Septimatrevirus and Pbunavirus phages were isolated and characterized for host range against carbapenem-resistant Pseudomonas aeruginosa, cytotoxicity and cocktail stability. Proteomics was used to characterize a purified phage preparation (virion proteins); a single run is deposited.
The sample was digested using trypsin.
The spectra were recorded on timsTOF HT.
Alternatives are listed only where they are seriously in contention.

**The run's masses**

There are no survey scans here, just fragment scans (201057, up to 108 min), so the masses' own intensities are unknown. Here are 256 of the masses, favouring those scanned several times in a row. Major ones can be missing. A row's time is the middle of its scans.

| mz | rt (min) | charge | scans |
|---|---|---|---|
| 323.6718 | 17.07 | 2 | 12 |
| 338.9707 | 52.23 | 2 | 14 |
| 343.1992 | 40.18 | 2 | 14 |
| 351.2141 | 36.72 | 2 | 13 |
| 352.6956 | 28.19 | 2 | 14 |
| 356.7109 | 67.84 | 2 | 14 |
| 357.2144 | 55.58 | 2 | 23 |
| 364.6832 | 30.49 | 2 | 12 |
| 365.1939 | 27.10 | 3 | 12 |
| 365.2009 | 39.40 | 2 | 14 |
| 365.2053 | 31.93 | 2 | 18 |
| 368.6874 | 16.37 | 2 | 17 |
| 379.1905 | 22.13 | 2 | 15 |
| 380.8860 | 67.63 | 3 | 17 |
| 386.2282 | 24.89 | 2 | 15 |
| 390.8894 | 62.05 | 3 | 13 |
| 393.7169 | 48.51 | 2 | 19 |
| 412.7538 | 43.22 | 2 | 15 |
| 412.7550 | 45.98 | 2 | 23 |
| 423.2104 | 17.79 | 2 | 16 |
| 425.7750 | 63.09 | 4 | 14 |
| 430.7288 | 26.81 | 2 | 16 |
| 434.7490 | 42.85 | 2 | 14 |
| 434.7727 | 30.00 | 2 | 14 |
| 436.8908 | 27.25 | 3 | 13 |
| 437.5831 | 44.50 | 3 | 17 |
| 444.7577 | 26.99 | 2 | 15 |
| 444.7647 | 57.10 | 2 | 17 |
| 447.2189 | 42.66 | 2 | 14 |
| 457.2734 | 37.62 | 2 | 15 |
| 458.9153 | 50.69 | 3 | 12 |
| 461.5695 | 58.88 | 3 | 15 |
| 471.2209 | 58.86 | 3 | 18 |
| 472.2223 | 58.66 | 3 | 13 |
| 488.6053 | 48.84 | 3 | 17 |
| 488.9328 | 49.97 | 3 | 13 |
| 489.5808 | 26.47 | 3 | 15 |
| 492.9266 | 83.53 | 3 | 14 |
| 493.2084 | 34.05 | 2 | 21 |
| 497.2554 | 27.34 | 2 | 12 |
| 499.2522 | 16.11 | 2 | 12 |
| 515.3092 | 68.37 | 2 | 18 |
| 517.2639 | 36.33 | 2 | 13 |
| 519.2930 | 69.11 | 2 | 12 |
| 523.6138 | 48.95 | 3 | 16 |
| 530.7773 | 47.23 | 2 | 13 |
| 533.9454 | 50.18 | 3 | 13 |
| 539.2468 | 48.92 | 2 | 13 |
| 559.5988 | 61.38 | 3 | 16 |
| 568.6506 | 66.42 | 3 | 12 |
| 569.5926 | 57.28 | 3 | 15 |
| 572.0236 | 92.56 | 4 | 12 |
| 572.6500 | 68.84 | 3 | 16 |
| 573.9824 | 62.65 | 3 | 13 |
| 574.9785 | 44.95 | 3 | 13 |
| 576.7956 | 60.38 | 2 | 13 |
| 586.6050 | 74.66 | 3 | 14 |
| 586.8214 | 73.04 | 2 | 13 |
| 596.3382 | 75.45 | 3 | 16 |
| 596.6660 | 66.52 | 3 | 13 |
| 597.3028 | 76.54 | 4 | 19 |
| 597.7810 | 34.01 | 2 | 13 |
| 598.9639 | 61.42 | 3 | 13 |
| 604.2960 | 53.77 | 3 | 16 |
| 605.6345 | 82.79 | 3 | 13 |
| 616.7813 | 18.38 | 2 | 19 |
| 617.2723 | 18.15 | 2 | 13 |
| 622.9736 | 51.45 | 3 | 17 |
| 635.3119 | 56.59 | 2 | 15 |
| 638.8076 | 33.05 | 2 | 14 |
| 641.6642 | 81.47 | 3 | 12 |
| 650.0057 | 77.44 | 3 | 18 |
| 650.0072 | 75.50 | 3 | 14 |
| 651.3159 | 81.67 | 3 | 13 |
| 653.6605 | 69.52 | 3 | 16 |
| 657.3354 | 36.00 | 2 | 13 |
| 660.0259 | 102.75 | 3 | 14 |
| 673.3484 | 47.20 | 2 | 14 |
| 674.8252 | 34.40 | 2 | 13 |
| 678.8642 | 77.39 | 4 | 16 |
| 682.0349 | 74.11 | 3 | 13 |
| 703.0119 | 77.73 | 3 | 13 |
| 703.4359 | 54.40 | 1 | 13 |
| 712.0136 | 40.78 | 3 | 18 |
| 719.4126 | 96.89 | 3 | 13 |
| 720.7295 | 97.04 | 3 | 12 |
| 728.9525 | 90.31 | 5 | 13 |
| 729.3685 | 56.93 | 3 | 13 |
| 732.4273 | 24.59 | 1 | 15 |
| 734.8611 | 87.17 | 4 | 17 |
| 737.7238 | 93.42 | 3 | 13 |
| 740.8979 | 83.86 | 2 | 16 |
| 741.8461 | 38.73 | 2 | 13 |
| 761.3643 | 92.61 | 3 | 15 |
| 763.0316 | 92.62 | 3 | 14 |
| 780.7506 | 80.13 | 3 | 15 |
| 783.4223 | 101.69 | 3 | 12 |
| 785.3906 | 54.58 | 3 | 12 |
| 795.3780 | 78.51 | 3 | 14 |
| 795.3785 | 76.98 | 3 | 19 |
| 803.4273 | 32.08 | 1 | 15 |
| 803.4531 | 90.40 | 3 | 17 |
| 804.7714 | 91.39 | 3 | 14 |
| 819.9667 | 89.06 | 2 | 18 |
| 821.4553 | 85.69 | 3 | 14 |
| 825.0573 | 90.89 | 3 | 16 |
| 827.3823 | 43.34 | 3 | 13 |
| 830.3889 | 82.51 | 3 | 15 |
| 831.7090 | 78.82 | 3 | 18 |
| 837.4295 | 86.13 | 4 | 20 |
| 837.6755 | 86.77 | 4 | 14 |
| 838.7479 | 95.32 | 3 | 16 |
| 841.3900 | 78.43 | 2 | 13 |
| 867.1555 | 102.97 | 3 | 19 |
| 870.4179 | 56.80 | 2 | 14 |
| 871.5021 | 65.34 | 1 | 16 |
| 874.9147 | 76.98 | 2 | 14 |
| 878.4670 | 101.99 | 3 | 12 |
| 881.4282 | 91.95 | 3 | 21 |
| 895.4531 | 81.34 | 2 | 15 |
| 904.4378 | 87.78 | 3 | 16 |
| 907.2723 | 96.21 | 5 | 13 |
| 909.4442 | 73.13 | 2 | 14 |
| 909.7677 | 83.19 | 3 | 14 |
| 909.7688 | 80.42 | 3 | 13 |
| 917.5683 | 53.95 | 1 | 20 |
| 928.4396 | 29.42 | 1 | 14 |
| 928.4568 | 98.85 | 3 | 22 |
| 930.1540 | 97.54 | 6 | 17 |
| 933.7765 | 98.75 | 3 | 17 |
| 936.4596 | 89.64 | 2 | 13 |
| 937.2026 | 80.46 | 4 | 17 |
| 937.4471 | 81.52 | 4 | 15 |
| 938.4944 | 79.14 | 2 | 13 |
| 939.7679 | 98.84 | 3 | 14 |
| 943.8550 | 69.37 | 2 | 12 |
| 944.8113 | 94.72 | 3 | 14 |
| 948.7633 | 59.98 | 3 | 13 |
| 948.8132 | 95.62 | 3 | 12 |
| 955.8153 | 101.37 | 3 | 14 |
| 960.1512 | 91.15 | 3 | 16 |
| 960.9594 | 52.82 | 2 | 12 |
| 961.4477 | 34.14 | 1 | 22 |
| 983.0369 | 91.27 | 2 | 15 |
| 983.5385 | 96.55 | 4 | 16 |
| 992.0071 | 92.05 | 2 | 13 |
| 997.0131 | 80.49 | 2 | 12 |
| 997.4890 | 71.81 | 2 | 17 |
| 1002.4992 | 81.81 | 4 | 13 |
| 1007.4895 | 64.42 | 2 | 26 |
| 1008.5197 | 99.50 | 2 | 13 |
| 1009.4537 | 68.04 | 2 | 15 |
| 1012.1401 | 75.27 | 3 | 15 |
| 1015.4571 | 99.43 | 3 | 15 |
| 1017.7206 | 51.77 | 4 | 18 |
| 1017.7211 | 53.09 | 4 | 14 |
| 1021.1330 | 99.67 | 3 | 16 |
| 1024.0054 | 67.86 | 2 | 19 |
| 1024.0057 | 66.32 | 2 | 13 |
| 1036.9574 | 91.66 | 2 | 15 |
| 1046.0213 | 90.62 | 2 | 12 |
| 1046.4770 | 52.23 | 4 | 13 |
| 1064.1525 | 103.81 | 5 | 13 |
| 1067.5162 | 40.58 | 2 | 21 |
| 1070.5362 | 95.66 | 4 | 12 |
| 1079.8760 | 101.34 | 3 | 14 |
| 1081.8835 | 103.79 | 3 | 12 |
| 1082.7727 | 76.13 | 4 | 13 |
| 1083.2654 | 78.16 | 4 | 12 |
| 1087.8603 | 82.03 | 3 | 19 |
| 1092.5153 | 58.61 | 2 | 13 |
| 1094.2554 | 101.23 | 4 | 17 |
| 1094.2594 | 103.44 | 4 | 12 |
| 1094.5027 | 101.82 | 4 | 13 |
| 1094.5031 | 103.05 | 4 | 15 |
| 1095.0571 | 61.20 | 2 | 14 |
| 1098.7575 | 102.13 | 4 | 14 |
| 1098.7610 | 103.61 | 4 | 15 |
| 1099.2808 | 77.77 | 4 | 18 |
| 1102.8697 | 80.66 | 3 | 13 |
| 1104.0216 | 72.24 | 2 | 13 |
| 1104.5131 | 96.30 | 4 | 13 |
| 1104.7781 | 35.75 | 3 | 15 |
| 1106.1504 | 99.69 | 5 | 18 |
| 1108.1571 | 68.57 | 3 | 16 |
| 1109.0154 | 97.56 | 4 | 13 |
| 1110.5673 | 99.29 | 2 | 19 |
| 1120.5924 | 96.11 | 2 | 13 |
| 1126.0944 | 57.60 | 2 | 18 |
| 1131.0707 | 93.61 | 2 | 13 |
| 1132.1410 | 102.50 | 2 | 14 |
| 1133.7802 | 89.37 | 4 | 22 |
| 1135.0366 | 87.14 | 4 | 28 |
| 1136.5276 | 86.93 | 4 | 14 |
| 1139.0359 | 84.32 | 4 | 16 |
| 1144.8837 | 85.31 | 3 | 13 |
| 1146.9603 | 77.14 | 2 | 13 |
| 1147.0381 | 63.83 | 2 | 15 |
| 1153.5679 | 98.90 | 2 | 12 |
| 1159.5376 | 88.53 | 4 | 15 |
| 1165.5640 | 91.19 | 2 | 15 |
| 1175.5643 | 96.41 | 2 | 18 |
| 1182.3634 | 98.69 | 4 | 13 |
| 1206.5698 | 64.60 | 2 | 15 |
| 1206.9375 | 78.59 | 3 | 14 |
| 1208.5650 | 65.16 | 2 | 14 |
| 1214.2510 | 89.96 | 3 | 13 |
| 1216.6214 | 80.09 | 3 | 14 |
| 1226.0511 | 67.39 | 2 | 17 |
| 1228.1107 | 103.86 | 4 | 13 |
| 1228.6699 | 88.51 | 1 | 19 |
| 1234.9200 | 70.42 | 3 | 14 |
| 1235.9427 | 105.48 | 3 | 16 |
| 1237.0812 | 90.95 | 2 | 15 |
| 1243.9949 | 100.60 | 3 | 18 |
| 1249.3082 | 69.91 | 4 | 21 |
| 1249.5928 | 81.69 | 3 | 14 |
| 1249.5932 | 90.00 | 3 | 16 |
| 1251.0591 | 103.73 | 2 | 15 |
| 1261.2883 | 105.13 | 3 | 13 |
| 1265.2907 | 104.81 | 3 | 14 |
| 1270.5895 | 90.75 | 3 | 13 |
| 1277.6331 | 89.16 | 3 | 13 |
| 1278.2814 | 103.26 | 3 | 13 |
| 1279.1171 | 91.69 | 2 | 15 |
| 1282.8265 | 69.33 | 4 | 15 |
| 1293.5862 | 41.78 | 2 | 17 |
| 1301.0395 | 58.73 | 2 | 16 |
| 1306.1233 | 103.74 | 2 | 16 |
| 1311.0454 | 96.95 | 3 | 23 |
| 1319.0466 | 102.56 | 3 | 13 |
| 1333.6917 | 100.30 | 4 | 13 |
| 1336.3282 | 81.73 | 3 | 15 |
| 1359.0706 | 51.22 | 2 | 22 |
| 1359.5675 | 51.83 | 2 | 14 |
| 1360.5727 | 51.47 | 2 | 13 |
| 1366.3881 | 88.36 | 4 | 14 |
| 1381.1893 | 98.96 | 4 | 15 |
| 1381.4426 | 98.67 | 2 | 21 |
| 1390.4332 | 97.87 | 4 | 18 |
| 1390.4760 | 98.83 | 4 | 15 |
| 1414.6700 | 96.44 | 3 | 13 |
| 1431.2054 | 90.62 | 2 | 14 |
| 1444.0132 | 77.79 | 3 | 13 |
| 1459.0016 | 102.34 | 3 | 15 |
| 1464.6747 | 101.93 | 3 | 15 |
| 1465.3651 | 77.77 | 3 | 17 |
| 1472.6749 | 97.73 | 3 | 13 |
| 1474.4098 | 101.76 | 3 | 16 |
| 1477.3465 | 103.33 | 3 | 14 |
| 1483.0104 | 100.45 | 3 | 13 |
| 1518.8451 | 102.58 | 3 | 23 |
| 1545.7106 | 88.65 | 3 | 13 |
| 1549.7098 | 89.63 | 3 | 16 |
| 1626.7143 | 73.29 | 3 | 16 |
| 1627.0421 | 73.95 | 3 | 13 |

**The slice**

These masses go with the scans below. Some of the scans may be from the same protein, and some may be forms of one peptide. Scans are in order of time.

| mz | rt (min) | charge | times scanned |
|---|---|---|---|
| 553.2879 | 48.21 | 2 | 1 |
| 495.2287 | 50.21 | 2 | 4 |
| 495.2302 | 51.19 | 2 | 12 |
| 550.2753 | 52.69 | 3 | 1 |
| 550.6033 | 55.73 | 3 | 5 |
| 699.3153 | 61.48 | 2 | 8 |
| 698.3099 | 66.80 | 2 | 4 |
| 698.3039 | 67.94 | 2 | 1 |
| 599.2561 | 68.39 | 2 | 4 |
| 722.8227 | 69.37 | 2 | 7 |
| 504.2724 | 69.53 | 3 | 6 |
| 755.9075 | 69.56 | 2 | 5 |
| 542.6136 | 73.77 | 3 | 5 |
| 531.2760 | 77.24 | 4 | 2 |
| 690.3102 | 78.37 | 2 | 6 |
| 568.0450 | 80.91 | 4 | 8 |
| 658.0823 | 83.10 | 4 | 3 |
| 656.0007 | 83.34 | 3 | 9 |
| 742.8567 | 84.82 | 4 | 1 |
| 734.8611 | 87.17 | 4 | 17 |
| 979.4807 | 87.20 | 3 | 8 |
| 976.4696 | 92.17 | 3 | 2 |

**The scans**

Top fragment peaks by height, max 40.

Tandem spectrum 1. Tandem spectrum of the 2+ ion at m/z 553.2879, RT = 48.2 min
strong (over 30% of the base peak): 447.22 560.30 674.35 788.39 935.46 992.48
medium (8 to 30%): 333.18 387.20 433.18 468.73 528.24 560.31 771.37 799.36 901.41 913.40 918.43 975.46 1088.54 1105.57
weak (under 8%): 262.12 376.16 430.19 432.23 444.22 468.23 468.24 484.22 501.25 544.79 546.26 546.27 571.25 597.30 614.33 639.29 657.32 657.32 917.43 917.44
Peak annotations: 333.18 = y3+ | 447.22 = y4+ | 560.30 = y5+ | 674.35 = y6+ | 788.39 = y7+ | 935.46 = y8+ | 468.24 = y8++ | 992.48 = y9+ | 432.23 = b4+ | 546.26 = b5+ | 430.19 = y4-NH3+ | 657.32 = y6-NH3+ | 771.37 = y7-NH3+ | 917.44 = y8-H2O+ | 918.43 = y8-NH3+ | 975.46 = y9-NH3+ | 1105.57 = precursor+ | 262.12 = internal FN | 376.16 = internal FNN | 433.18 = internal GFNN
Best hit: LGFNNINDAK
ID confidence: 0.99
From: Uncharacterized protein (A0A6M4B9T0, Pseudomonas phage Epa15)

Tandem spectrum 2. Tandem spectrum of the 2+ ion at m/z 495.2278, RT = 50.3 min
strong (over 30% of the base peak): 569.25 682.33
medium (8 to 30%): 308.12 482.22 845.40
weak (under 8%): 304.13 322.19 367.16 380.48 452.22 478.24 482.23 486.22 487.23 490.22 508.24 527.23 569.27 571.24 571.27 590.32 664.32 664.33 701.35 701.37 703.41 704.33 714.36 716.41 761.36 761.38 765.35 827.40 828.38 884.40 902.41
Peak annotations: 322.19 = y2+ | 482.22 = y3+ | 569.25 = y4+ | 682.33 = y5+ | 845.40 = y6+ | 902.41 = y7+ | 308.12 = b3+ | 508.24 = b5+ | 664.32 = y5-H2O+ | 827.40 = y6-H2O+ | 828.38 = y6-NH3+ | 884.40 = y7-H2O+
Best hit: SGYLSC[Carbamidomethyl]FR
ID confidence: 0.99
From: Uncharacterized protein (A0A6M4B9T0, Pseudomonas phage Epa15)

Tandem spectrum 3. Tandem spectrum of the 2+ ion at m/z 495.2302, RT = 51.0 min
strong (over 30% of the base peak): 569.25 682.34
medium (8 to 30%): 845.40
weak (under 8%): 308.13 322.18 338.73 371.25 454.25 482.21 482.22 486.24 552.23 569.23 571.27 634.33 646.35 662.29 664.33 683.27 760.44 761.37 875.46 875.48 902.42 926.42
The same precursor as scan 2. Recurring here: that scan's b3+, y2+, y3+, y4+, y5+, y6+ and y7+.
Peak annotations: 322.18 = y2+ | 482.21 = y3+ | 569.25 = y4+ | 682.34 = y5+ | 845.40 = y6+ | 902.42 = y7+ | 308.13 = b3+ | 552.23 = y4-NH3+ | 664.33 = y5-H2O+
Best hit: SGYLSC[Carbamidomethyl]FR
ID confidence: 0.99
From: Uncharacterized protein (A0A6M4B9T0, Pseudomonas phage Epa15)

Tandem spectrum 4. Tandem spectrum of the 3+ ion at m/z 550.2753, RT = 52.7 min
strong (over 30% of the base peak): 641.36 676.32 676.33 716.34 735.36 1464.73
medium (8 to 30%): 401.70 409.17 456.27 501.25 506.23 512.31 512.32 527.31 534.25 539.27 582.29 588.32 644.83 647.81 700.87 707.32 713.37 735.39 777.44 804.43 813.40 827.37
Peak annotations: 409.17 = y4+ | 506.23 = y5+ | 735.36 = y7+ | 456.27 = b3+ | 527.31 = b4+ | 641.36 = b5+ | 813.40 = b7+
Best hit: RWLANGDTTKPFGGE
ID confidence: 0.98
From: Uncharacterized protein (A0A6M4B9T0, Pseudomonas phage Epa15)

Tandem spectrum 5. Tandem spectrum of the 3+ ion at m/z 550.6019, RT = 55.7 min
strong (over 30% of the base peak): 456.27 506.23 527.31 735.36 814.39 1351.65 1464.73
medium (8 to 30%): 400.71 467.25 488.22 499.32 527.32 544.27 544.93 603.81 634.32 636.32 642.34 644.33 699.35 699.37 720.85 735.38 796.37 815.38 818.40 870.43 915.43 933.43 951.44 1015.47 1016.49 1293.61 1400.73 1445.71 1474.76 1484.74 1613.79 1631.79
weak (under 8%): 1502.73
Relative to scan 4, the neutral mass is about 0.98 Da heavier. Shared peaks include scan 4's b3+, b4+, y5+ and y7+. Moved by the same mass: that scan's b5+ to 642.34, b7+ to 814.39.
Peak annotations: 506.23 = y5+ | 634.32 = y6+ | 735.36 = y7+ | 951.44 = y9+ | 456.27 = b3+ | 527.31 = b4+ | 642.34 = b5+ | 699.35 = b6+ | 814.39 = b7+ | 915.43 = b8+ | 1016.49 = b9+ | 1445.71 = b13+ | 1502.73 = b14+ | 488.22 = y5-H2O+ | 818.40 = y8-H2O+ | 933.43 = y9-H2O+ | 796.37 = b7-H2O+ | 1484.74 = b14-H2O+ | 544.93 = precursor-NH3+++
Best hit: RWLAN[Deamidated]GDTTKPFGGE
ID confidence: 0.99
From: Uncharacterized protein (A0A6M4B9T0, Pseudomonas phage Epa15)

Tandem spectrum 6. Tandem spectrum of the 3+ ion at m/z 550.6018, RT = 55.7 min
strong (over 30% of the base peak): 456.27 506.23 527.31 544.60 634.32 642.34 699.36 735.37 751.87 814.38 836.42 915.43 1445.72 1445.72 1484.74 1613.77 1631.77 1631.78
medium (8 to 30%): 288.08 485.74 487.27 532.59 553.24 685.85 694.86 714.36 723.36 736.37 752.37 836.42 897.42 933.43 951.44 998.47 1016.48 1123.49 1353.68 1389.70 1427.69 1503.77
The same precursor as scan 5 and at about the same time. The peaks in common include that scan's b7+, b8+, b9+, b13+, y5+, y6+, y7+ and y9+.
Peak annotations: 506.23 = y5+ | 634.32 = y6+ | 735.37 = y7+ | 836.42 = y8+ | 951.44 = y9+ | 1123.49 = y11+ | 456.27 = b3+ | 527.31 = b4+ | 642.34 = b5+ | 699.36 = b6+ | 814.38 = b7+ | 915.43 = b8+ | 1016.48 = b9+ | 694.86 = b12++ | 1445.72 = b13+ | 723.36 = b13++ | 751.87 = b14++ | 933.43 = y9-H2O+ | 553.24 = y11-H2O++ | 897.42 = b8-H2O+ | 998.47 = b9-H2O+ | 685.85 = b12-H2O++ | 1427.69 = b13-H2O+ | 714.36 = b13-H2O++ | 1484.74 = b14-H2O+ | 544.60 = precursor-H2O+++ | 288.08 = internal N[Deamidated]GD
Best hit: RWLAN[Deamidated]GDTTKPFGGE
ID confidence: 0.99
From: Uncharacterized protein (A0A6M4B9T0, Pseudomonas phage Epa15)

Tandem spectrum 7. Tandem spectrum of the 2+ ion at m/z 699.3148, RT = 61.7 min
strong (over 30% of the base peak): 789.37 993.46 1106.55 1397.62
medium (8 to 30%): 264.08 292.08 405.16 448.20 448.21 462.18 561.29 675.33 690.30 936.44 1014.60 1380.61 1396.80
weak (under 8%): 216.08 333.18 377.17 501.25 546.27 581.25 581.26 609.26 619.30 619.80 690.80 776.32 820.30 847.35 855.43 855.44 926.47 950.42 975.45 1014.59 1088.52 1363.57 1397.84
Peak annotations: 333.18 = y3+ | 448.20 = y4+ | 561.29 = y5+ | 675.33 = y6+ | 789.37 = y7+ | 936.44 = y8+ | 993.46 = y9+ | 1106.55 = y10+ | 619.30 = y11++ | 292.08 = b2+ | 405.16 = b3+ | 462.18 = b4+ | 609.26 = b5+ | 950.42 = b8+ | 975.45 = y9-H2O+ | 820.30 = b7-NH3+ | 264.08 = a2+ | 377.17 = a3+ | 581.26 = a5+ | 690.30 = precursor-H2O++ | 690.80 = precursor-NH3++ | 1397.62 = precursor+ | 619.80 = y11++ iso1
Best hit: C[Carbamidomethyl]MLGFNNIN[Deamidated]DAK
ID confidence: 0.98
From: Uncharacterized protein (A0A6M4B9T0, Pseudomonas phage Epa15)

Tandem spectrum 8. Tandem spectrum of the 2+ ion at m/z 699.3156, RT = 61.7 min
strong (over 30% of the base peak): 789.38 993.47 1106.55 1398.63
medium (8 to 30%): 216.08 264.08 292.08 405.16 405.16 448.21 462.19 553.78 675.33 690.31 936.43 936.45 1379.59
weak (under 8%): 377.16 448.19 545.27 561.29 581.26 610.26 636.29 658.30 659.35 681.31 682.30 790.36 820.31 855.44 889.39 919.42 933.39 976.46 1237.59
Same precursor as scan 7 and at about the same time. Recurring here: scan 7's b4+, y4+, y5+, y6+, y7+, y8+, y9+ and y10+.
Peak annotations: 448.21 = y4+ | 561.29 = y5+ | 675.33 = y6+ | 789.38 = y7+ | 936.43 = y8+ | 993.47 = y9+ | 1106.55 = y10+ | 553.78 = y10++ | 1237.59 = y11+ | 292.08 = b2+ | 405.16 = b3+ | 462.19 = b4+ | 658.30 = y6-NH3+ | 919.42 = y8-NH3+ | 545.27 = y10-NH3++ | 820.31 = b7-NH3+ | 933.39 = b8-NH3+ | 264.08 = a2+ | 377.16 = a3+ | 690.31 = precursor-H2O++
Best hit: C[Carbamidomethyl]MLGFNNIN[Deamidated]DAK
ID confidence: 0.95
From: Uncharacterized protein (A0A6M4B9T0, Pseudomonas phage Epa15)

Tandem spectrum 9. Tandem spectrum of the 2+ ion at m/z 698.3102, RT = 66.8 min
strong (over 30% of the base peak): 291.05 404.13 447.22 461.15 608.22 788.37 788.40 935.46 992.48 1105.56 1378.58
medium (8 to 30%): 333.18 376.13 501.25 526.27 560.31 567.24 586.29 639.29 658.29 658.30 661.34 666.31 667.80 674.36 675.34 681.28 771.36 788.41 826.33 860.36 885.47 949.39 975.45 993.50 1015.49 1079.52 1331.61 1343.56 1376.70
Relative to scan 1, the neutral mass is about 290.04 Da heavier. Shared peaks include scan 1's y3+, y4+, y5+, y6+, y7+, y8+ and y9+.
Peak annotations: 333.18 = y3+ | 447.22 = y4+ | 560.31 = y5+ | 674.36 = y6+ | 788.40 = y7+ | 935.46 = y8+ | 992.48 = y9+ | 1105.56 = y10+ | 291.05 = b2+ | 404.13 = b3+ | 461.15 = b4+ | 608.22 = b5+ | 949.39 = b8+ | 771.36 = y7-NH3+ | 975.45 = y9-NH3+ | 376.13 = a3+ | 666.31 = precursor-CH4SO++
Best hit: C[Pyro-carbamidomethyl]M[Oxidation]LGFNNINDAK
ID confidence: 0.90
From: Uncharacterized protein (A0A6M4B9T0, Pseudomonas phage Epa15)

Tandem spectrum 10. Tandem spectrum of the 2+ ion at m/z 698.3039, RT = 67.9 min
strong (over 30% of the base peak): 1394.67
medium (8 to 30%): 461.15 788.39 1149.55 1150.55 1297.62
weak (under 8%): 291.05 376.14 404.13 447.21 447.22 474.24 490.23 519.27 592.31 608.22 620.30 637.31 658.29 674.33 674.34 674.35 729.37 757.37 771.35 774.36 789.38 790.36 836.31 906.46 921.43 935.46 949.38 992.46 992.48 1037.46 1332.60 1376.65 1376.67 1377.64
Same precursor as scan 9. Shared peaks include scan 9's b4+, b5+, b8+, y4+, y6+, y7+, y8+ and y9+.
Peak annotations: 447.22 = y4+ | 674.34 = y6+ | 788.39 = y7+ | 935.46 = y8+ | 992.48 = y9+ | 291.05 = b2+ | 404.13 = b3+ | 461.15 = b4+ | 608.22 = b5+ | 836.31 = b7+ | 949.38 = b8+ | 771.35 = y7-NH3+ | 376.14 = a3+
Best hit: C[Pyro-carbamidomethyl]M[Oxidation]LGFNNINDAK
ID confidence: 0.90
From: Uncharacterized protein (A0A6M4B9T0, Pseudomonas phage Epa15)

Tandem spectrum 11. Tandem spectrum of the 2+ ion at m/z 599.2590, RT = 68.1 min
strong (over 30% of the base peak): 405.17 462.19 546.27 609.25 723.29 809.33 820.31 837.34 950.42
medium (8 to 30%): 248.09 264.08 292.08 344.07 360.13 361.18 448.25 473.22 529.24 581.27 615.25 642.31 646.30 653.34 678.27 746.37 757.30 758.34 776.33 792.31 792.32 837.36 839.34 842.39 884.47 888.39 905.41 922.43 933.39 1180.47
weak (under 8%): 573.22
Against scan 7, the neutral mass is about 200.11 Da lighter. Shared peaks include that scan's b2+, b3+, b4+, b5+ and b8+. Moved by the same mass: scan 7's y4+ to 248.09 (y2+ here), y5+ to 361.18 (y3+ here).
Peak annotations: 248.09 = y2+ | 361.18 = y3+ | 292.08 = b2+ | 405.17 = b3+ | 462.19 = b4+ | 609.25 = b5+ | 723.29 = b6+ | 837.34 = b7+ | 950.42 = b8+ | 776.33 = y7-NH3+ | 820.31 = b7-NH3+ | 933.39 = b8-NH3+ | 264.08 = a2+ | 922.43 = a8+
Best hit: C[Carbamidomethyl]MLGFNNIND
ID confidence: 0.99
From: Uncharacterized protein (A0A6M4B9T0, Pseudomonas phage Epa15)

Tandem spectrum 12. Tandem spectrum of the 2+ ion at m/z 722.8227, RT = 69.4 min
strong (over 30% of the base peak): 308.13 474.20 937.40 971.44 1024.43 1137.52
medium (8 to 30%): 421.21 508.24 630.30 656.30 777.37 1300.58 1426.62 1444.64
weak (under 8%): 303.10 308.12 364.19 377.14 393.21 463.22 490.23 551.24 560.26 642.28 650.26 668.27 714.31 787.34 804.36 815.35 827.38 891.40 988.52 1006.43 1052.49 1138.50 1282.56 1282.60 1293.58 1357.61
Against scan 3, the neutral mass is about 455.19 Da heavier. Shared peaks include scan 3's b3+. Shifted by that mass: scan 3's y2+ to 777.37 (y6+ here), y3+ to 937.40 (y7+ here), y4+ to 1024.43 (y8+ here), y5+ to 1137.52 (y9+ here), y6+ to 1300.58 (y10+ here).
Peak annotations: 377.14 = y3+ | 474.20 = y4+ | 630.30 = y5+ | 777.37 = y6+ | 937.40 = y7+ | 1024.43 = y8+ | 1137.52 = y9+ | 1300.58 = y10+ | 1357.61 = y11+ | 308.13 = b3+ | 421.21 = b4+ | 508.24 = b5+ | 668.27 = b6+ | 815.35 = b7+ | 971.44 = b8+ | 656.30 = b11++ | 1006.43 = y8-H2O+ | 560.26 = y9-H2O++ | 642.28 = y10-NH3++ | 490.23 = b5-H2O+ | 650.26 = b6-H2O+ | 1293.58 = b11-H2O+ | 393.21 = a4+ | 787.34 = a7+ | 714.31 = precursor-NH3++ | 1444.64 = precursor+ | 364.19 = internal YLS | 551.24 = internal SC[Carbamidomethyl]FR
Best hit: SGYLSC[Carbamidomethyl]FRPGWD
ID confidence: 0.99
From: Uncharacterized protein (A0A6M4B9T0, Pseudomonas phage Epa15)

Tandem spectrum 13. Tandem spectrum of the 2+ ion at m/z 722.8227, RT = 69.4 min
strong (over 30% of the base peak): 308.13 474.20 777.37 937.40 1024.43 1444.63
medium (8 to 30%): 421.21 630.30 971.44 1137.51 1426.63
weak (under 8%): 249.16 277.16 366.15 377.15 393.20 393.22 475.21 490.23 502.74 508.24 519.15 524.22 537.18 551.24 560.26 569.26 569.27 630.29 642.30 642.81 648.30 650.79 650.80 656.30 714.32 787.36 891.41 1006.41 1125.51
Same precursor as scan 12 and at about the same time. Shared peaks include that scan's b11++, y3+, y4+, y5+, y6+, y7+, y8+ and y9+.
Peak annotations: 377.15 = y3+ | 474.20 = y4+ | 630.30 = y5+ | 777.37 = y6+ | 937.40 = y7+ | 1024.43 = y8+ | 1137.51 = y9+ | 569.26 = y9++ | 650.79 = y10++ | 308.13 = b3+ | 421.21 = b4+ | 508.24 = b5+ | 971.44 = b8+ | 1125.51 = b10+ | 656.30 = b11++ | 1006.41 = y8-H2O+ | 560.26 = y9-H2O++ | 490.23 = b5-H2O+ | 393.22 = a4+ | 1444.63 = precursor+ | 249.16 = internal YL-CO | 277.16 = internal YL | 524.22 = internal YLSC[Carbamidomethyl] | 551.24 = internal SC[Carbamidomethyl]FR
Best hit: SGYLSC[Carbamidomethyl]FRPGWD
ID confidence: 0.99
From: Uncharacterized protein (A0A6M4B9T0, Pseudomonas phage Epa15)

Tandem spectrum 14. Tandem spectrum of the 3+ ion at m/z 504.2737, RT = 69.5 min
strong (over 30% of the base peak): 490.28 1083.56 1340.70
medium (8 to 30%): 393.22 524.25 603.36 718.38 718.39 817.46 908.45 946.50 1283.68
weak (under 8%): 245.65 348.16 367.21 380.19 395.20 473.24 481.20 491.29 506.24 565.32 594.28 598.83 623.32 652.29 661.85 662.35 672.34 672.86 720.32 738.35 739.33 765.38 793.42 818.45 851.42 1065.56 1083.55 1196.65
Peak annotations: 393.22 = y3+ | 490.28 = y4+ | 603.36 = y5+ | 718.39 = y6+ | 817.46 = y7+ | 946.50 = y8+ | 1083.56 = y9+ | 1196.65 = y10+ | 598.83 = y10++ | 1283.68 = y11+ | 1340.70 = y12+ | 793.42 = b8+ | 908.45 = b9+ | 661.85 = y12-H2O++ | 380.19 = internal IHE | 395.20 = internal GSIH | 481.20 = internal HEVD | 662.35 = y12-H2O++ iso1
Best hit: GLGSIHEVDLPAFR
ID confidence: 0.99
From: Uncharacterized protein (A0A6M4B9T0, Pseudomonas phage Epa15)

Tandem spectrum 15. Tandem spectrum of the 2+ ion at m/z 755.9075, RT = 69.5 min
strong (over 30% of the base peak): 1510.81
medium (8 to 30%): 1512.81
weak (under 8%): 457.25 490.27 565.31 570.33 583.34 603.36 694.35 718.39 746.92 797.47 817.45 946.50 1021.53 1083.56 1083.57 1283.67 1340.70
Same neutral mass as scan 14, at another charge and at about the same time. The peaks in common include scan 14's y4+, y5+, y6+, y7+, y8+, y9+, y11+ and y12+.
Peak annotations: 490.27 = y4+ | 603.36 = y5+ | 718.39 = y6+ | 817.45 = y7+ | 946.50 = y8+ | 1083.56 = y9+ | 1283.67 = y11+ | 1340.70 = y12+ | 565.31 = b6+ | 694.35 = b7+ | 1021.53 = b10+ | 1510.81 = precursor+
Best hit: GLGSIHEVDLPAFR
ID confidence: 0.99
From: Uncharacterized protein (A0A6M4B9T0, Pseudomonas phage Epa15)

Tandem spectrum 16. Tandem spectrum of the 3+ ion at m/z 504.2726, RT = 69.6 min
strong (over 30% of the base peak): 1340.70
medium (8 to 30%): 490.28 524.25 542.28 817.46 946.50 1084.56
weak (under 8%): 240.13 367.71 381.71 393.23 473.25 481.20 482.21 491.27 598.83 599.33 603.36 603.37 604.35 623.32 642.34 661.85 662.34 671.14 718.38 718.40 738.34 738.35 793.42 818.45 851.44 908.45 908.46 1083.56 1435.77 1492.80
The same precursor as scan 14 and at about the same time. Shared peaks include that scan's y4+, y5+, y6+, y7+, y8+, y9+, y10++ and y12+.
Peak annotations: 393.23 = y3+ | 490.28 = y4+ | 603.36 = y5+ | 718.38 = y6+ | 817.46 = y7+ | 946.50 = y8+ | 1083.56 = y9+ | 542.28 = y9++ | 598.83 = y10++ | 642.34 = y11++ | 1340.70 = y12+ | 793.42 = b8+ | 908.45 = b9+ | 473.25 = y4-NH3+ | 661.85 = y12-H2O++ | 662.34 = y12-NH3++ | 1435.77 = y13-H2O+ | 481.20 = internal HEVD
Best hit: GLGSIHEVDLPAFR
ID confidence: 0.99
From: Uncharacterized protein (A0A6M4B9T0, Pseudomonas phage Epa15)

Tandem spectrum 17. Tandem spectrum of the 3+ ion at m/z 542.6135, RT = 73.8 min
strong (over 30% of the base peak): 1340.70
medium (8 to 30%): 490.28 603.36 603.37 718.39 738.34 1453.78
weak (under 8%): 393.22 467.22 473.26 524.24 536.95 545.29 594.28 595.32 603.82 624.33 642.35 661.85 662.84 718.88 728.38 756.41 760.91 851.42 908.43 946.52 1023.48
Relative to scan 15, this peptide measures about 115.02 Da heavier. The peaks in common include scan 15's y4+, y5+, y6+ and y12+.
Peak annotations: 490.28 = y4+ | 603.36 = y5+ | 718.39 = y6+ | 642.35 = y11++ | 1340.70 = y12+ | 1453.78 = y13+ | 1023.48 = b10+ | 473.26 = y4-NH3+ | 661.85 = y12-H2O++ | 718.88 = y13-NH3++ | 536.95 = precursor-NH3+++ | 467.22 = internal SIHE
Best hit: DGLGSIHEVDLPAFR
ID confidence: 0.99
From: Uncharacterized protein (A0A6M4B9T0, Pseudomonas phage Epa15)

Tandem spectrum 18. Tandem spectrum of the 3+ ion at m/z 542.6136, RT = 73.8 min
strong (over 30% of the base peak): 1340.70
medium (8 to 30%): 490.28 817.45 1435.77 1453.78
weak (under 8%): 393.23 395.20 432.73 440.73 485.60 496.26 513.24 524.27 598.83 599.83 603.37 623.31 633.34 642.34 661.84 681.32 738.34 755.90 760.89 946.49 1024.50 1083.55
Same precursor as scan 17 and at about the same time. Recurring here: scan 17's y4+, y5+, y11++, y12+ and y13+.
Peak annotations: 393.23 = y3+ | 490.28 = y4+ | 603.37 = y5+ | 817.45 = y7+ | 946.49 = y8+ | 1083.55 = y9+ | 598.83 = y10++ | 642.34 = y11++ | 1340.70 = y12+ | 1453.78 = y13+ | 755.90 = y14++ | 633.34 = y11-H2O++ | 661.84 = y12-H2O++ | 1435.77 = y13-H2O+ | 395.20 = internal GSIH
Best hit: DGLGSIHEVDLPAFR
ID confidence: 0.99
From: Uncharacterized protein (A0A6M4B9T0, Pseudomonas phage Epa15)

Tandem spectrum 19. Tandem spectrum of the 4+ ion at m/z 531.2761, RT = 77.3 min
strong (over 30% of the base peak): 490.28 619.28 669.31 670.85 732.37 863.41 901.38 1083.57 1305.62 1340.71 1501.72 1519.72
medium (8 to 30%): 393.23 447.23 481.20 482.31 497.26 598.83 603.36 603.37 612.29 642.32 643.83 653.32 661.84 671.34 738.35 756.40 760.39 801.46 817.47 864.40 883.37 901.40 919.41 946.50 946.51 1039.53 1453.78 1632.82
Compared with scan 18, this peptide measures about 496.26 Da heavier. The peaks in common include scan 18's y4+, y5+, y7+, y8+, y9+, y10++, y12+ and y13+.
Peak annotations: 393.23 = y3+ | 490.28 = y4+ | 603.36 = y5+ | 817.47 = y7+ | 946.50 = y8+ | 1083.57 = y9+ | 598.83 = y10++ | 1340.71 = y12+ | 670.85 = y12++ | 1453.78 = y13+ | 497.26 = b4+ | 612.29 = b5+ | 669.31 = b6+ | 1039.53 = b10+ | 1305.62 = b12+ | 653.32 = b12++ | 1519.72 = b14+ | 1632.82 = b15+ | 661.84 = y12-H2O++ | 1501.72 = b14-H2O+ | 481.20 = internal HEVD
Best hit: RPGWDGLGSIHEVDLPAFR
ID confidence: 0.99
From: Uncharacterized protein (A0A6M4B9T0, Pseudomonas phage Epa15)

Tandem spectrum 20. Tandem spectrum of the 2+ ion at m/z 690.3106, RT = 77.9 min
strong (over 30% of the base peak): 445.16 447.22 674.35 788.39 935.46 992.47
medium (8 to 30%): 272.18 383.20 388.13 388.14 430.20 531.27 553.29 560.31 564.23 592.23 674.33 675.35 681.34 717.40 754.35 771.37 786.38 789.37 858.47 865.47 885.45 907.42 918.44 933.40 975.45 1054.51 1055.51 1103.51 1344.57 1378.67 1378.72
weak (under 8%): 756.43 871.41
Compared with scan 10, the neutral mass is about 15.99 Da lighter. Shared peaks include scan 10's y4+, y6+, y7+, y8+ and y9+. Shifted by that mass: scan 10's b3+ to 388.14, b4+ to 445.16, b5+ to 592.23, b8+ to 933.40.
Peak annotations: 447.22 = y4+ | 560.31 = y5+ | 674.35 = y6+ | 788.39 = y7+ | 935.46 = y8+ | 992.47 = y9+ | 553.29 = y10++ | 388.14 = b3+ | 445.16 = b4+ | 592.23 = b5+ | 933.40 = b8+ | 430.20 = y4-NH3+ | 771.37 = y7-NH3+ | 918.44 = y8-NH3+ | 975.45 = y9-NH3+
Best hit: C[Pyro-carbamidomethyl]MLGFNNINDAK
ID confidence: 0.75
From: Uncharacterized protein (A0A6M4B9T0, Pseudomonas phage Epa15), if the peptide is right

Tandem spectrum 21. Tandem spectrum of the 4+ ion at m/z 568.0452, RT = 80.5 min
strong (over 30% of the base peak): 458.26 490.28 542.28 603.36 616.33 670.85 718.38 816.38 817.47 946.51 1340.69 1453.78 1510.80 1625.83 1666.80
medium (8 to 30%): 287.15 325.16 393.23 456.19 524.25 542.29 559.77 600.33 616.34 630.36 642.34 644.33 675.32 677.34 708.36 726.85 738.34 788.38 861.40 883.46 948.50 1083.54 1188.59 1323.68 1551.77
Against scan 19, this peptide measures about 147.08 Da heavier. Recurring here: scan 19's y3+, y4+, y5+, y7+, y8+, y12+, y12++ and y13+. Shifted by that mass, divided by the ion's charge: scan 19's b4+ to 644.33 (b5+ here), b6+ to 816.38 (b7+ here), b12++ to 726.85 (b13++ here), b14+ to 1666.80 (b15+ here).
Peak annotations: 393.23 = y3+ | 490.28 = y4+ | 603.36 = y5+ | 718.38 = y6+ | 817.47 = y7+ | 946.51 = y8+ | 1083.54 = y9+ | 542.28 = y9++ | 642.34 = y11++ | 1340.69 = y12+ | 670.85 = y12++ | 1453.78 = y13+ | 1510.80 = y14+ | 1625.83 = y15+ | 458.26 = b4+ | 644.33 = b5+ | 816.38 = b7+ | 1323.68 = b12+ | 726.85 = b13++ | 1551.77 = b14+ | 1666.80 = b15+ | 287.15 = b2-NH3+ | 616.33 = a5+ | 788.38 = a7+ | 456.19 = internal PGWD
Best hit: FRPGWDGLGSIHEVDLPAFR
ID confidence: 0.99
From: Uncharacterized protein (A0A6M4B9T0, Pseudomonas phage Epa15)

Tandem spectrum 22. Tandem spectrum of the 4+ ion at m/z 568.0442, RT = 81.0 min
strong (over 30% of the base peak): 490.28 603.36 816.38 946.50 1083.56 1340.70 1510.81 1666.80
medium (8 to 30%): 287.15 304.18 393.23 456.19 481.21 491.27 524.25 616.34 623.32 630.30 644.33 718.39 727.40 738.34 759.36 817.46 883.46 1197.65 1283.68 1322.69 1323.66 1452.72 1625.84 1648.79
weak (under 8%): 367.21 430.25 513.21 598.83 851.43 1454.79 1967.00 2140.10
Same precursor as scan 21 and at about the same time. The peaks in common include that scan's y5+, y6+, y7+, y8+, y9+, y12+, y14+ and y15+.
Peak annotations: 393.23 = y3+ | 490.28 = y4+ | 603.36 = y5+ | 718.39 = y6+ | 817.46 = y7+ | 946.50 = y8+ | 1083.56 = y9+ | 598.83 = y10++ | 1283.68 = y11+ | 1340.70 = y12+ | 727.40 = y13++ | 1510.81 = y14+ | 1625.84 = y15+ | 304.18 = b2+ | 644.33 = b5+ | 759.36 = b6+ | 816.38 = b7+ | 1323.66 = b12+ | 1452.72 = b13+ | 1666.80 = b15+ | 1322.69 = y12-H2O+ | 287.15 = b2-NH3+ | 1648.79 = b15-H2O+ | 616.34 = a5+ | 456.19 = internal PGWD | 481.21 = internal HEVD | 513.21 = internal PGWDG
Best hit: FRPGWDGLGSIHEVDLPAFR
ID confidence: 0.99
From: Uncharacterized protein (A0A6M4B9T0, Pseudomonas phage Epa15)

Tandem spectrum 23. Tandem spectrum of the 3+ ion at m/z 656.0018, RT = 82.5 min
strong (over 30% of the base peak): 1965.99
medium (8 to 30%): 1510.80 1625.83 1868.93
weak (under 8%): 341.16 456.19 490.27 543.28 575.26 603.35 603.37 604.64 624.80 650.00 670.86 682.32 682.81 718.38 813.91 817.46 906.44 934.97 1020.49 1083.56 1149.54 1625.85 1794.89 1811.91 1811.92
Compared with scan 19, the neutral mass is about 156.09 Da lighter. The peaks in common include scan 19's y4+, y5+, y7+, y9+ and y12++. Shifted by that mass, divided by the ion's charge: scan 19's b4+ to 341.16 (b3+ here), b5+ to 456.19 (b4+ here), b12+ to 1149.54 (b11+ here), b12++ to 575.26 (b11++ here).
Peak annotations: 490.27 = y4+ | 603.37 = y5+ | 718.38 = y6+ | 817.46 = y7+ | 1083.56 = y9+ | 670.86 = y12++ | 1510.80 = y14+ | 1625.83 = y15+ | 1811.91 = y16+ | 604.64 = y16+++ | 1868.93 = y17+ | 934.97 = y17++ | 341.16 = b3+ | 456.19 = b4+ | 1020.49 = b10+ | 1149.54 = b11+ | 575.26 = b11++ | 624.80 = b12++ | 682.32 = b13++ | 1794.89 = y16-NH3+ | 813.91 = b16-H2O++ | 650.00 = precursor-H2O+++ | 1965.99 = precursor+
Best hit: PGWDGLGSIHEVDLPAFR
ID confidence: 0.99
From: Uncharacterized protein (A0A6M4B9T0, Pseudomonas phage Epa15)

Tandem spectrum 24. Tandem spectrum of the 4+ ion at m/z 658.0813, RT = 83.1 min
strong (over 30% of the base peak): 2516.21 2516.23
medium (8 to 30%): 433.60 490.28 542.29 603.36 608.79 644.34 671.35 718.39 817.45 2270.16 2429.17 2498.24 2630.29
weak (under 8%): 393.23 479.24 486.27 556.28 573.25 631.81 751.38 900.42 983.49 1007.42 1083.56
Compared with scan 21, this peptide measures about 360.14 Da heavier. Shared peaks include that scan's y3+, y4+, y5+, y6+, y9+ and y9++.
Peak annotations: 393.23 = y3+ | 490.28 = y4+ | 603.36 = y5+ | 718.39 = y6+ | 817.45 = y7+ | 1083.56 = y9+ | 542.29 = y9++ | 983.49 = y18++ | 2429.17 = y21+ | 2516.21 = y22+ | 2498.24 = y22-H2O+
Best hit: LSC[Carbamidomethyl]FRPGWDGLGSIHEVDLPAFR
ID confidence: 0.90
From: Uncharacterized protein (A0A6M4B9T0, Pseudomonas phage Epa15)

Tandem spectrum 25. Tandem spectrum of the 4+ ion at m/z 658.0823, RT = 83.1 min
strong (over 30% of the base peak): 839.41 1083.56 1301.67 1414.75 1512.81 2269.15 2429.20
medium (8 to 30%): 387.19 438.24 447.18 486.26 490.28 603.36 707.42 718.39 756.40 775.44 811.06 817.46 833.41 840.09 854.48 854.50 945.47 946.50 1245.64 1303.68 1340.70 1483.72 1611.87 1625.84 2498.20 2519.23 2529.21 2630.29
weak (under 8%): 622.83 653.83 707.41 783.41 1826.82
The same precursor as scan 24 and at about the same time. Recurring here: that scan's y4+, y5+, y6+, y7+, y9+ and y21+.
Peak annotations: 490.28 = y4+ | 603.36 = y5+ | 718.39 = y6+ | 817.46 = y7+ | 946.50 = y8+ | 1083.56 = y9+ | 1340.70 = y12+ | 1625.84 = y15+ | 2269.15 = y20+ | 2429.20 = y21+ | 839.41 = y22+++ | 2498.20 = y22-H2O+ | 833.41 = b15-H2O++ | 653.83 = precursor-NH3++++
Best hit: LSC[Carbamidomethyl]FRPGWDGLGSIHEVDLPAFR
ID confidence: 0.99
From: Uncharacterized protein (A0A6M4B9T0, Pseudomonas phage Epa15)

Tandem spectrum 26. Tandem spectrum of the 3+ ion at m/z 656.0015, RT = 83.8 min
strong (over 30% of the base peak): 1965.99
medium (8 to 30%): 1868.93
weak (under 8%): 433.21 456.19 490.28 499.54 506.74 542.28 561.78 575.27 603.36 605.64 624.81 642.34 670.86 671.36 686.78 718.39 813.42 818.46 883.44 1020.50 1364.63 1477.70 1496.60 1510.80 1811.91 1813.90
The same precursor as scan 23. Recurring here: that scan's b12++, y4+, y5+, y6+, y12++, y14+, y16+ and y17+.
Peak annotations: 490.28 = y4+ | 603.36 = y5+ | 718.39 = y6+ | 542.28 = y9++ | 642.34 = y11++ | 670.86 = y12++ | 1510.80 = y14+ | 813.42 = y15++ | 1811.91 = y16+ | 1868.93 = y17+ | 456.19 = b4+ | 883.44 = b9+ | 1020.50 = b10+ | 575.27 = b11++ | 624.81 = b12++ | 1965.99 = precursor+
Best hit: PGWDGLGSIHEVDLPAFR
ID confidence: 0.99
From: Uncharacterized protein (A0A6M4B9T0, Pseudomonas phage Epa15)

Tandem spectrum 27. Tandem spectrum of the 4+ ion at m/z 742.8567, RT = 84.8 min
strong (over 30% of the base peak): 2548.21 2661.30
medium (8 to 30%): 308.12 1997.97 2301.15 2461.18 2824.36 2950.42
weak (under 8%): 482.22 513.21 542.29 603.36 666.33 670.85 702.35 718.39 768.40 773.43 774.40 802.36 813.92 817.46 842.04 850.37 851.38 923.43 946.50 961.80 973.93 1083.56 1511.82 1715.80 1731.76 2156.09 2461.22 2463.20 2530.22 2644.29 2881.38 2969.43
Against scan 25, the neutral mass is about 339.10 Da heavier. Recurring here: that scan's y5+, y6+, y7+, y8+ and y9+.
Peak annotations: 603.36 = y5+ | 718.39 = y6+ | 817.46 = y7+ | 946.50 = y8+ | 1083.56 = y9+ | 542.29 = y9++ | 670.85 = y12++ | 1997.97 = y18+ | 2301.15 = y20+ | 2461.18 = y21+ | 2548.21 = y22+ | 2661.30 = y23+ | 2824.36 = y24+ | 2881.38 = y25+ | 308.12 = b3+
Best hit: SGYLSC[Carbamidomethyl]FRPGW[Dioxidation]DGLGSIHEVDLPAFR
ID confidence: 0.80
From: Uncharacterized protein (A0A6M4B9T0, Pseudomonas phage Epa15), if the peptide is right

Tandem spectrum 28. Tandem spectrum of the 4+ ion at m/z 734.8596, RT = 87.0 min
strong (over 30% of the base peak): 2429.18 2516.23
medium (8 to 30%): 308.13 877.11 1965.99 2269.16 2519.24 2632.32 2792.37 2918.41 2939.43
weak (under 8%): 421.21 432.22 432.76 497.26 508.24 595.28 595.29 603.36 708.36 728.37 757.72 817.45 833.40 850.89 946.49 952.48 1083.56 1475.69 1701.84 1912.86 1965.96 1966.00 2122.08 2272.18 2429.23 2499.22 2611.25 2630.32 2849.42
Relative to scan 25, this peptide measures about 307.11 Da heavier. Shared peaks include scan 25's y5+, y7+, y8+, y9+, y20+ and y21+.
Peak annotations: 603.36 = y5+ | 817.45 = y7+ | 946.49 = y8+ | 1083.56 = y9+ | 1965.99 = y18+ | 2122.08 = y19+ | 2269.16 = y20+ | 2429.18 = y21+ | 2516.23 = y22+ | 877.11 = y23+++ | 2792.37 = y24+ | 2849.42 = y25+ | 308.13 = b3+ | 421.21 = b4+ | 508.24 = b5+ | 2499.22 = y22-NH3+ | 2611.25 = y23-H2O+
Best hit: SGYLSC[Carbamidomethyl]FRPGWDGLGSIHEVDLPAFR
ID confidence: 0.90
From: Uncharacterized protein (A0A6M4B9T0, Pseudomonas phage Epa15)

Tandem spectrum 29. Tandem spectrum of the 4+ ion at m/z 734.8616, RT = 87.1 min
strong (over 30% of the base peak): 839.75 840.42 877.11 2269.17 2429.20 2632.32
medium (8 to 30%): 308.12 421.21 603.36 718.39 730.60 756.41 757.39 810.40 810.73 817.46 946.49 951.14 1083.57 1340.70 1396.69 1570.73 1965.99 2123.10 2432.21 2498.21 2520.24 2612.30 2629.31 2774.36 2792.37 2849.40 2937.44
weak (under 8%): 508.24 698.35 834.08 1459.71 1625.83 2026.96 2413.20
Same precursor as scan 28 and at about the same time. Shared peaks include scan 28's y8+, y9+, y18+, y20+, y21+, y23+++, y24+ and y25+.
Peak annotations: 603.36 = y5+ | 718.39 = y6+ | 817.46 = y7+ | 946.49 = y8+ | 1083.57 = y9+ | 1340.70 = y12+ | 1625.83 = y15+ | 1965.99 = y18+ | 2269.17 = y20+ | 2429.20 = y21+ | 810.40 = y21+++ | 2629.31 = y23+ | 877.11 = y23+++ | 2792.37 = y24+ | 1396.69 = y24++ | 2849.40 = y25+ | 308.12 = b3+ | 421.21 = b4+ | 508.24 = b5+ | 2498.21 = y22-H2O+ | 2612.30 = y23-NH3+ | 2774.36 = y24-H2O+ | 730.60 = precursor-NH3++++
Best hit: SGYLSC[Carbamidomethyl]FRPGWDGLGSIHEVDLPAFR
ID confidence: 0.99
From: Uncharacterized protein (A0A6M4B9T0, Pseudomonas phage Epa15)

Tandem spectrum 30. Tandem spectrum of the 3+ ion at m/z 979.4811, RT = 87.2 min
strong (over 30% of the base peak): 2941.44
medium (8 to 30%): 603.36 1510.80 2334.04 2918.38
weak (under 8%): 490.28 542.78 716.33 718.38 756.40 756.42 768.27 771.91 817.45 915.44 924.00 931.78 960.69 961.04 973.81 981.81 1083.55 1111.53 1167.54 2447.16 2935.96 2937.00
Same neutral mass as scan 29, at another charge and at about the same time. The peaks in common include scan 29's y5+, y6+, y7+ and y9+.
Peak annotations: 490.28 = y4+ | 603.36 = y5+ | 718.38 = y6+ | 817.45 = y7+ | 1083.55 = y9+ | 1510.80 = y14+ | 2334.04 = b21+ | 1167.54 = b21++ | 2447.16 = b22+ | 973.81 = precursor-NH3+++
Best hit: SGYLSC[Carbamidomethyl]FRPGWDGLGSIHEVDLPAFR
ID confidence: 0.60
From: Uncharacterized protein (A0A6M4B9T0, Pseudomonas phage Epa15), if the peptide is right

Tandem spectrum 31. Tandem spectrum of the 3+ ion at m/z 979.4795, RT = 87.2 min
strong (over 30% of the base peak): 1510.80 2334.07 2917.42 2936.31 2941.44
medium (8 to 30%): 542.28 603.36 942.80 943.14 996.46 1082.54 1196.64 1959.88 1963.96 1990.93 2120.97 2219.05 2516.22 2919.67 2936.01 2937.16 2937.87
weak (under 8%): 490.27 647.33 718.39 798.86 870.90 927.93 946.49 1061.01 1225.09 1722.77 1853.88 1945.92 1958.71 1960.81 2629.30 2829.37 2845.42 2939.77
The same neutral mass as scan 29, in a different charge state and at about the same time. Shared peaks include scan 29's y5+, y6+, y8+ and y23+.
Peak annotations: 490.27 = y4+ | 603.36 = y5+ | 718.39 = y6+ | 946.49 = y8+ | 542.28 = y9++ | 1196.64 = y10+ | 1510.80 = y14+ | 2516.22 = y22+ | 2629.30 = y23+ | 798.86 = b14++ | 870.90 = b16++ | 1853.88 = b17+ | 1990.93 = b18+ | 2219.05 = b20+ | 2334.07 = b21+ | 1722.77 = b16-H2O+
Best hit: SGYLSC[Carbamidomethyl]FRPGWDGLGSIHEVDLPAFR
ID confidence: 0.90
From: Uncharacterized protein (A0A6M4B9T0, Pseudomonas phage Epa15)

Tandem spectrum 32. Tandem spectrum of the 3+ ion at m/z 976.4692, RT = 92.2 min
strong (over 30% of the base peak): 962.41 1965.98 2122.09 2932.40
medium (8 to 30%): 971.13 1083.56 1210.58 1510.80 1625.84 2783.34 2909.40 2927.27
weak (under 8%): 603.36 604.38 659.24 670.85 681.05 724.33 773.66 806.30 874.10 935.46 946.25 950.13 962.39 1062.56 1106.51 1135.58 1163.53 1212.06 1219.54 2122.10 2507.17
Peak annotations: 603.36 = y5+ | 1083.56 = y9+ | 670.85 = y12++ | 1510.80 = y14+ | 1625.84 = y15+ | 1965.98 = y18+ | 2122.09 = y19+ | 1210.58 = y21++ | 2507.17 = y22+ | 2783.34 = y24+ | 659.24 = b6+ | 806.30 = b7+ | 962.41 = b8+ | 1219.54 = b22++
Best hit: SGYLSC[Trioxidation]FRPGWDGLGSIHEVDLPAFR
ID confidence: 0.40
From: Uncharacterized protein (A0A6M4B9T0, Pseudomonas phage Epa15), if the peptide is right

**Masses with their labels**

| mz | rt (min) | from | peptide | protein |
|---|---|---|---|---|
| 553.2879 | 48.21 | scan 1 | LGFNNINDAK | Uncharacterized protein (A0A6M4B9T0) |
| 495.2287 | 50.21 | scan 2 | SGYLSC[Carbamidomethyl]FR | Uncharacterized protein (A0A6M4B9T0) |
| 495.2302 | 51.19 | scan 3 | SGYLSC[Carbamidomethyl]FR | Uncharacterized protein (A0A6M4B9T0) |
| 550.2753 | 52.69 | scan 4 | RWLANGDTTKPFGGE | Uncharacterized protein (A0A6M4B9T0) |
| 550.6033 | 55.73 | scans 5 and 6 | RWLAN[Deamidated]GDTTKPFGGE | Uncharacterized protein (A0A6M4B9T0) |
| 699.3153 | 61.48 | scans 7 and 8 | C[Carbamidomethyl]MLGFNNIN[Deamidated]DAK | Uncharacterized protein (A0A6M4B9T0) |
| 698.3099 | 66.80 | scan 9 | C[Pyro-carbamidomethyl]M[Oxidation]LGFNNINDAK | Uncharacterized protein (A0A6M4B9T0) |
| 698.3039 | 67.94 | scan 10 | C[Pyro-carbamidomethyl]M[Oxidation]LGFNNINDAK | Uncharacterized protein (A0A6M4B9T0) |
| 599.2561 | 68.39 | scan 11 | C[Carbamidomethyl]MLGFNNIND | Uncharacterized protein (A0A6M4B9T0) |
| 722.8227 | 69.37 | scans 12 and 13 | SGYLSC[Carbamidomethyl]FRPGWD | Uncharacterized protein (A0A6M4B9T0) |
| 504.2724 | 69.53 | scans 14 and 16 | GLGSIHEVDLPAFR | Uncharacterized protein (A0A6M4B9T0) |
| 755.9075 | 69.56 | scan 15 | GLGSIHEVDLPAFR | Uncharacterized protein (A0A6M4B9T0) |
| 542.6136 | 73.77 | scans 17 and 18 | DGLGSIHEVDLPAFR | Uncharacterized protein (A0A6M4B9T0) |
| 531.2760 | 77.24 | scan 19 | RPGWDGLGSIHEVDLPAFR | Uncharacterized protein (A0A6M4B9T0) |
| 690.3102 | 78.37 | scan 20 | C[Pyro-carbamidomethyl]MLGFNNINDAK (uncertain) | Uncharacterized protein (A0A6M4B9T0), if the peptide is right |
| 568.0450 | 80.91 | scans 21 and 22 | FRPGWDGLGSIHEVDLPAFR | Uncharacterized protein (A0A6M4B9T0) |
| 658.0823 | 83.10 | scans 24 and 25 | LSC[Carbamidomethyl]FRPGWDGLGSIHEVDLPAFR | Uncharacterized protein (A0A6M4B9T0) |
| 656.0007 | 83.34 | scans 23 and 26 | PGWDGLGSIHEVDLPAFR | Uncharacterized protein (A0A6M4B9T0) |
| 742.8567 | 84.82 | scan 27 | SGYLSC[Carbamidomethyl]FRPGW[Dioxidation]DGLGSIHEVDLPAFR (uncertain) | Uncharacterized protein (A0A6M4B9T0), if the peptide is right |
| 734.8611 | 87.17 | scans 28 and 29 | SGYLSC[Carbamidomethyl]FRPGWDGLGSIHEVDLPAFR | Uncharacterized protein (A0A6M4B9T0) |
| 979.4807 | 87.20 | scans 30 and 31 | SGYLSC[Carbamidomethyl]FRPGWDGLGSIHEVDLPAFR | Uncharacterized protein (A0A6M4B9T0) |
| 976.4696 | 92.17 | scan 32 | SGYLSC[Trioxidation]FRPGWDGLGSIHEVDLPAFR (only a guess) | Uncharacterized protein (A0A6M4B9T0), if the peptide is right |

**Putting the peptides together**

- Scans 1, 2, 3, 4, 5, 6, 7, 8, 9, 10, 11, 12, 13, 14, 15, 16, 17, 18, 19, 21, 22, 23, 24, 25, 26, 28, 29 and 31: 13 peptides of Uncharacterized protein (A0A6M4B9T0, Pseudomonas phage Epa15). These scans cover residues 713-765 of its 765 residues. Scans 20, 27, 30 and 32 may belong here too.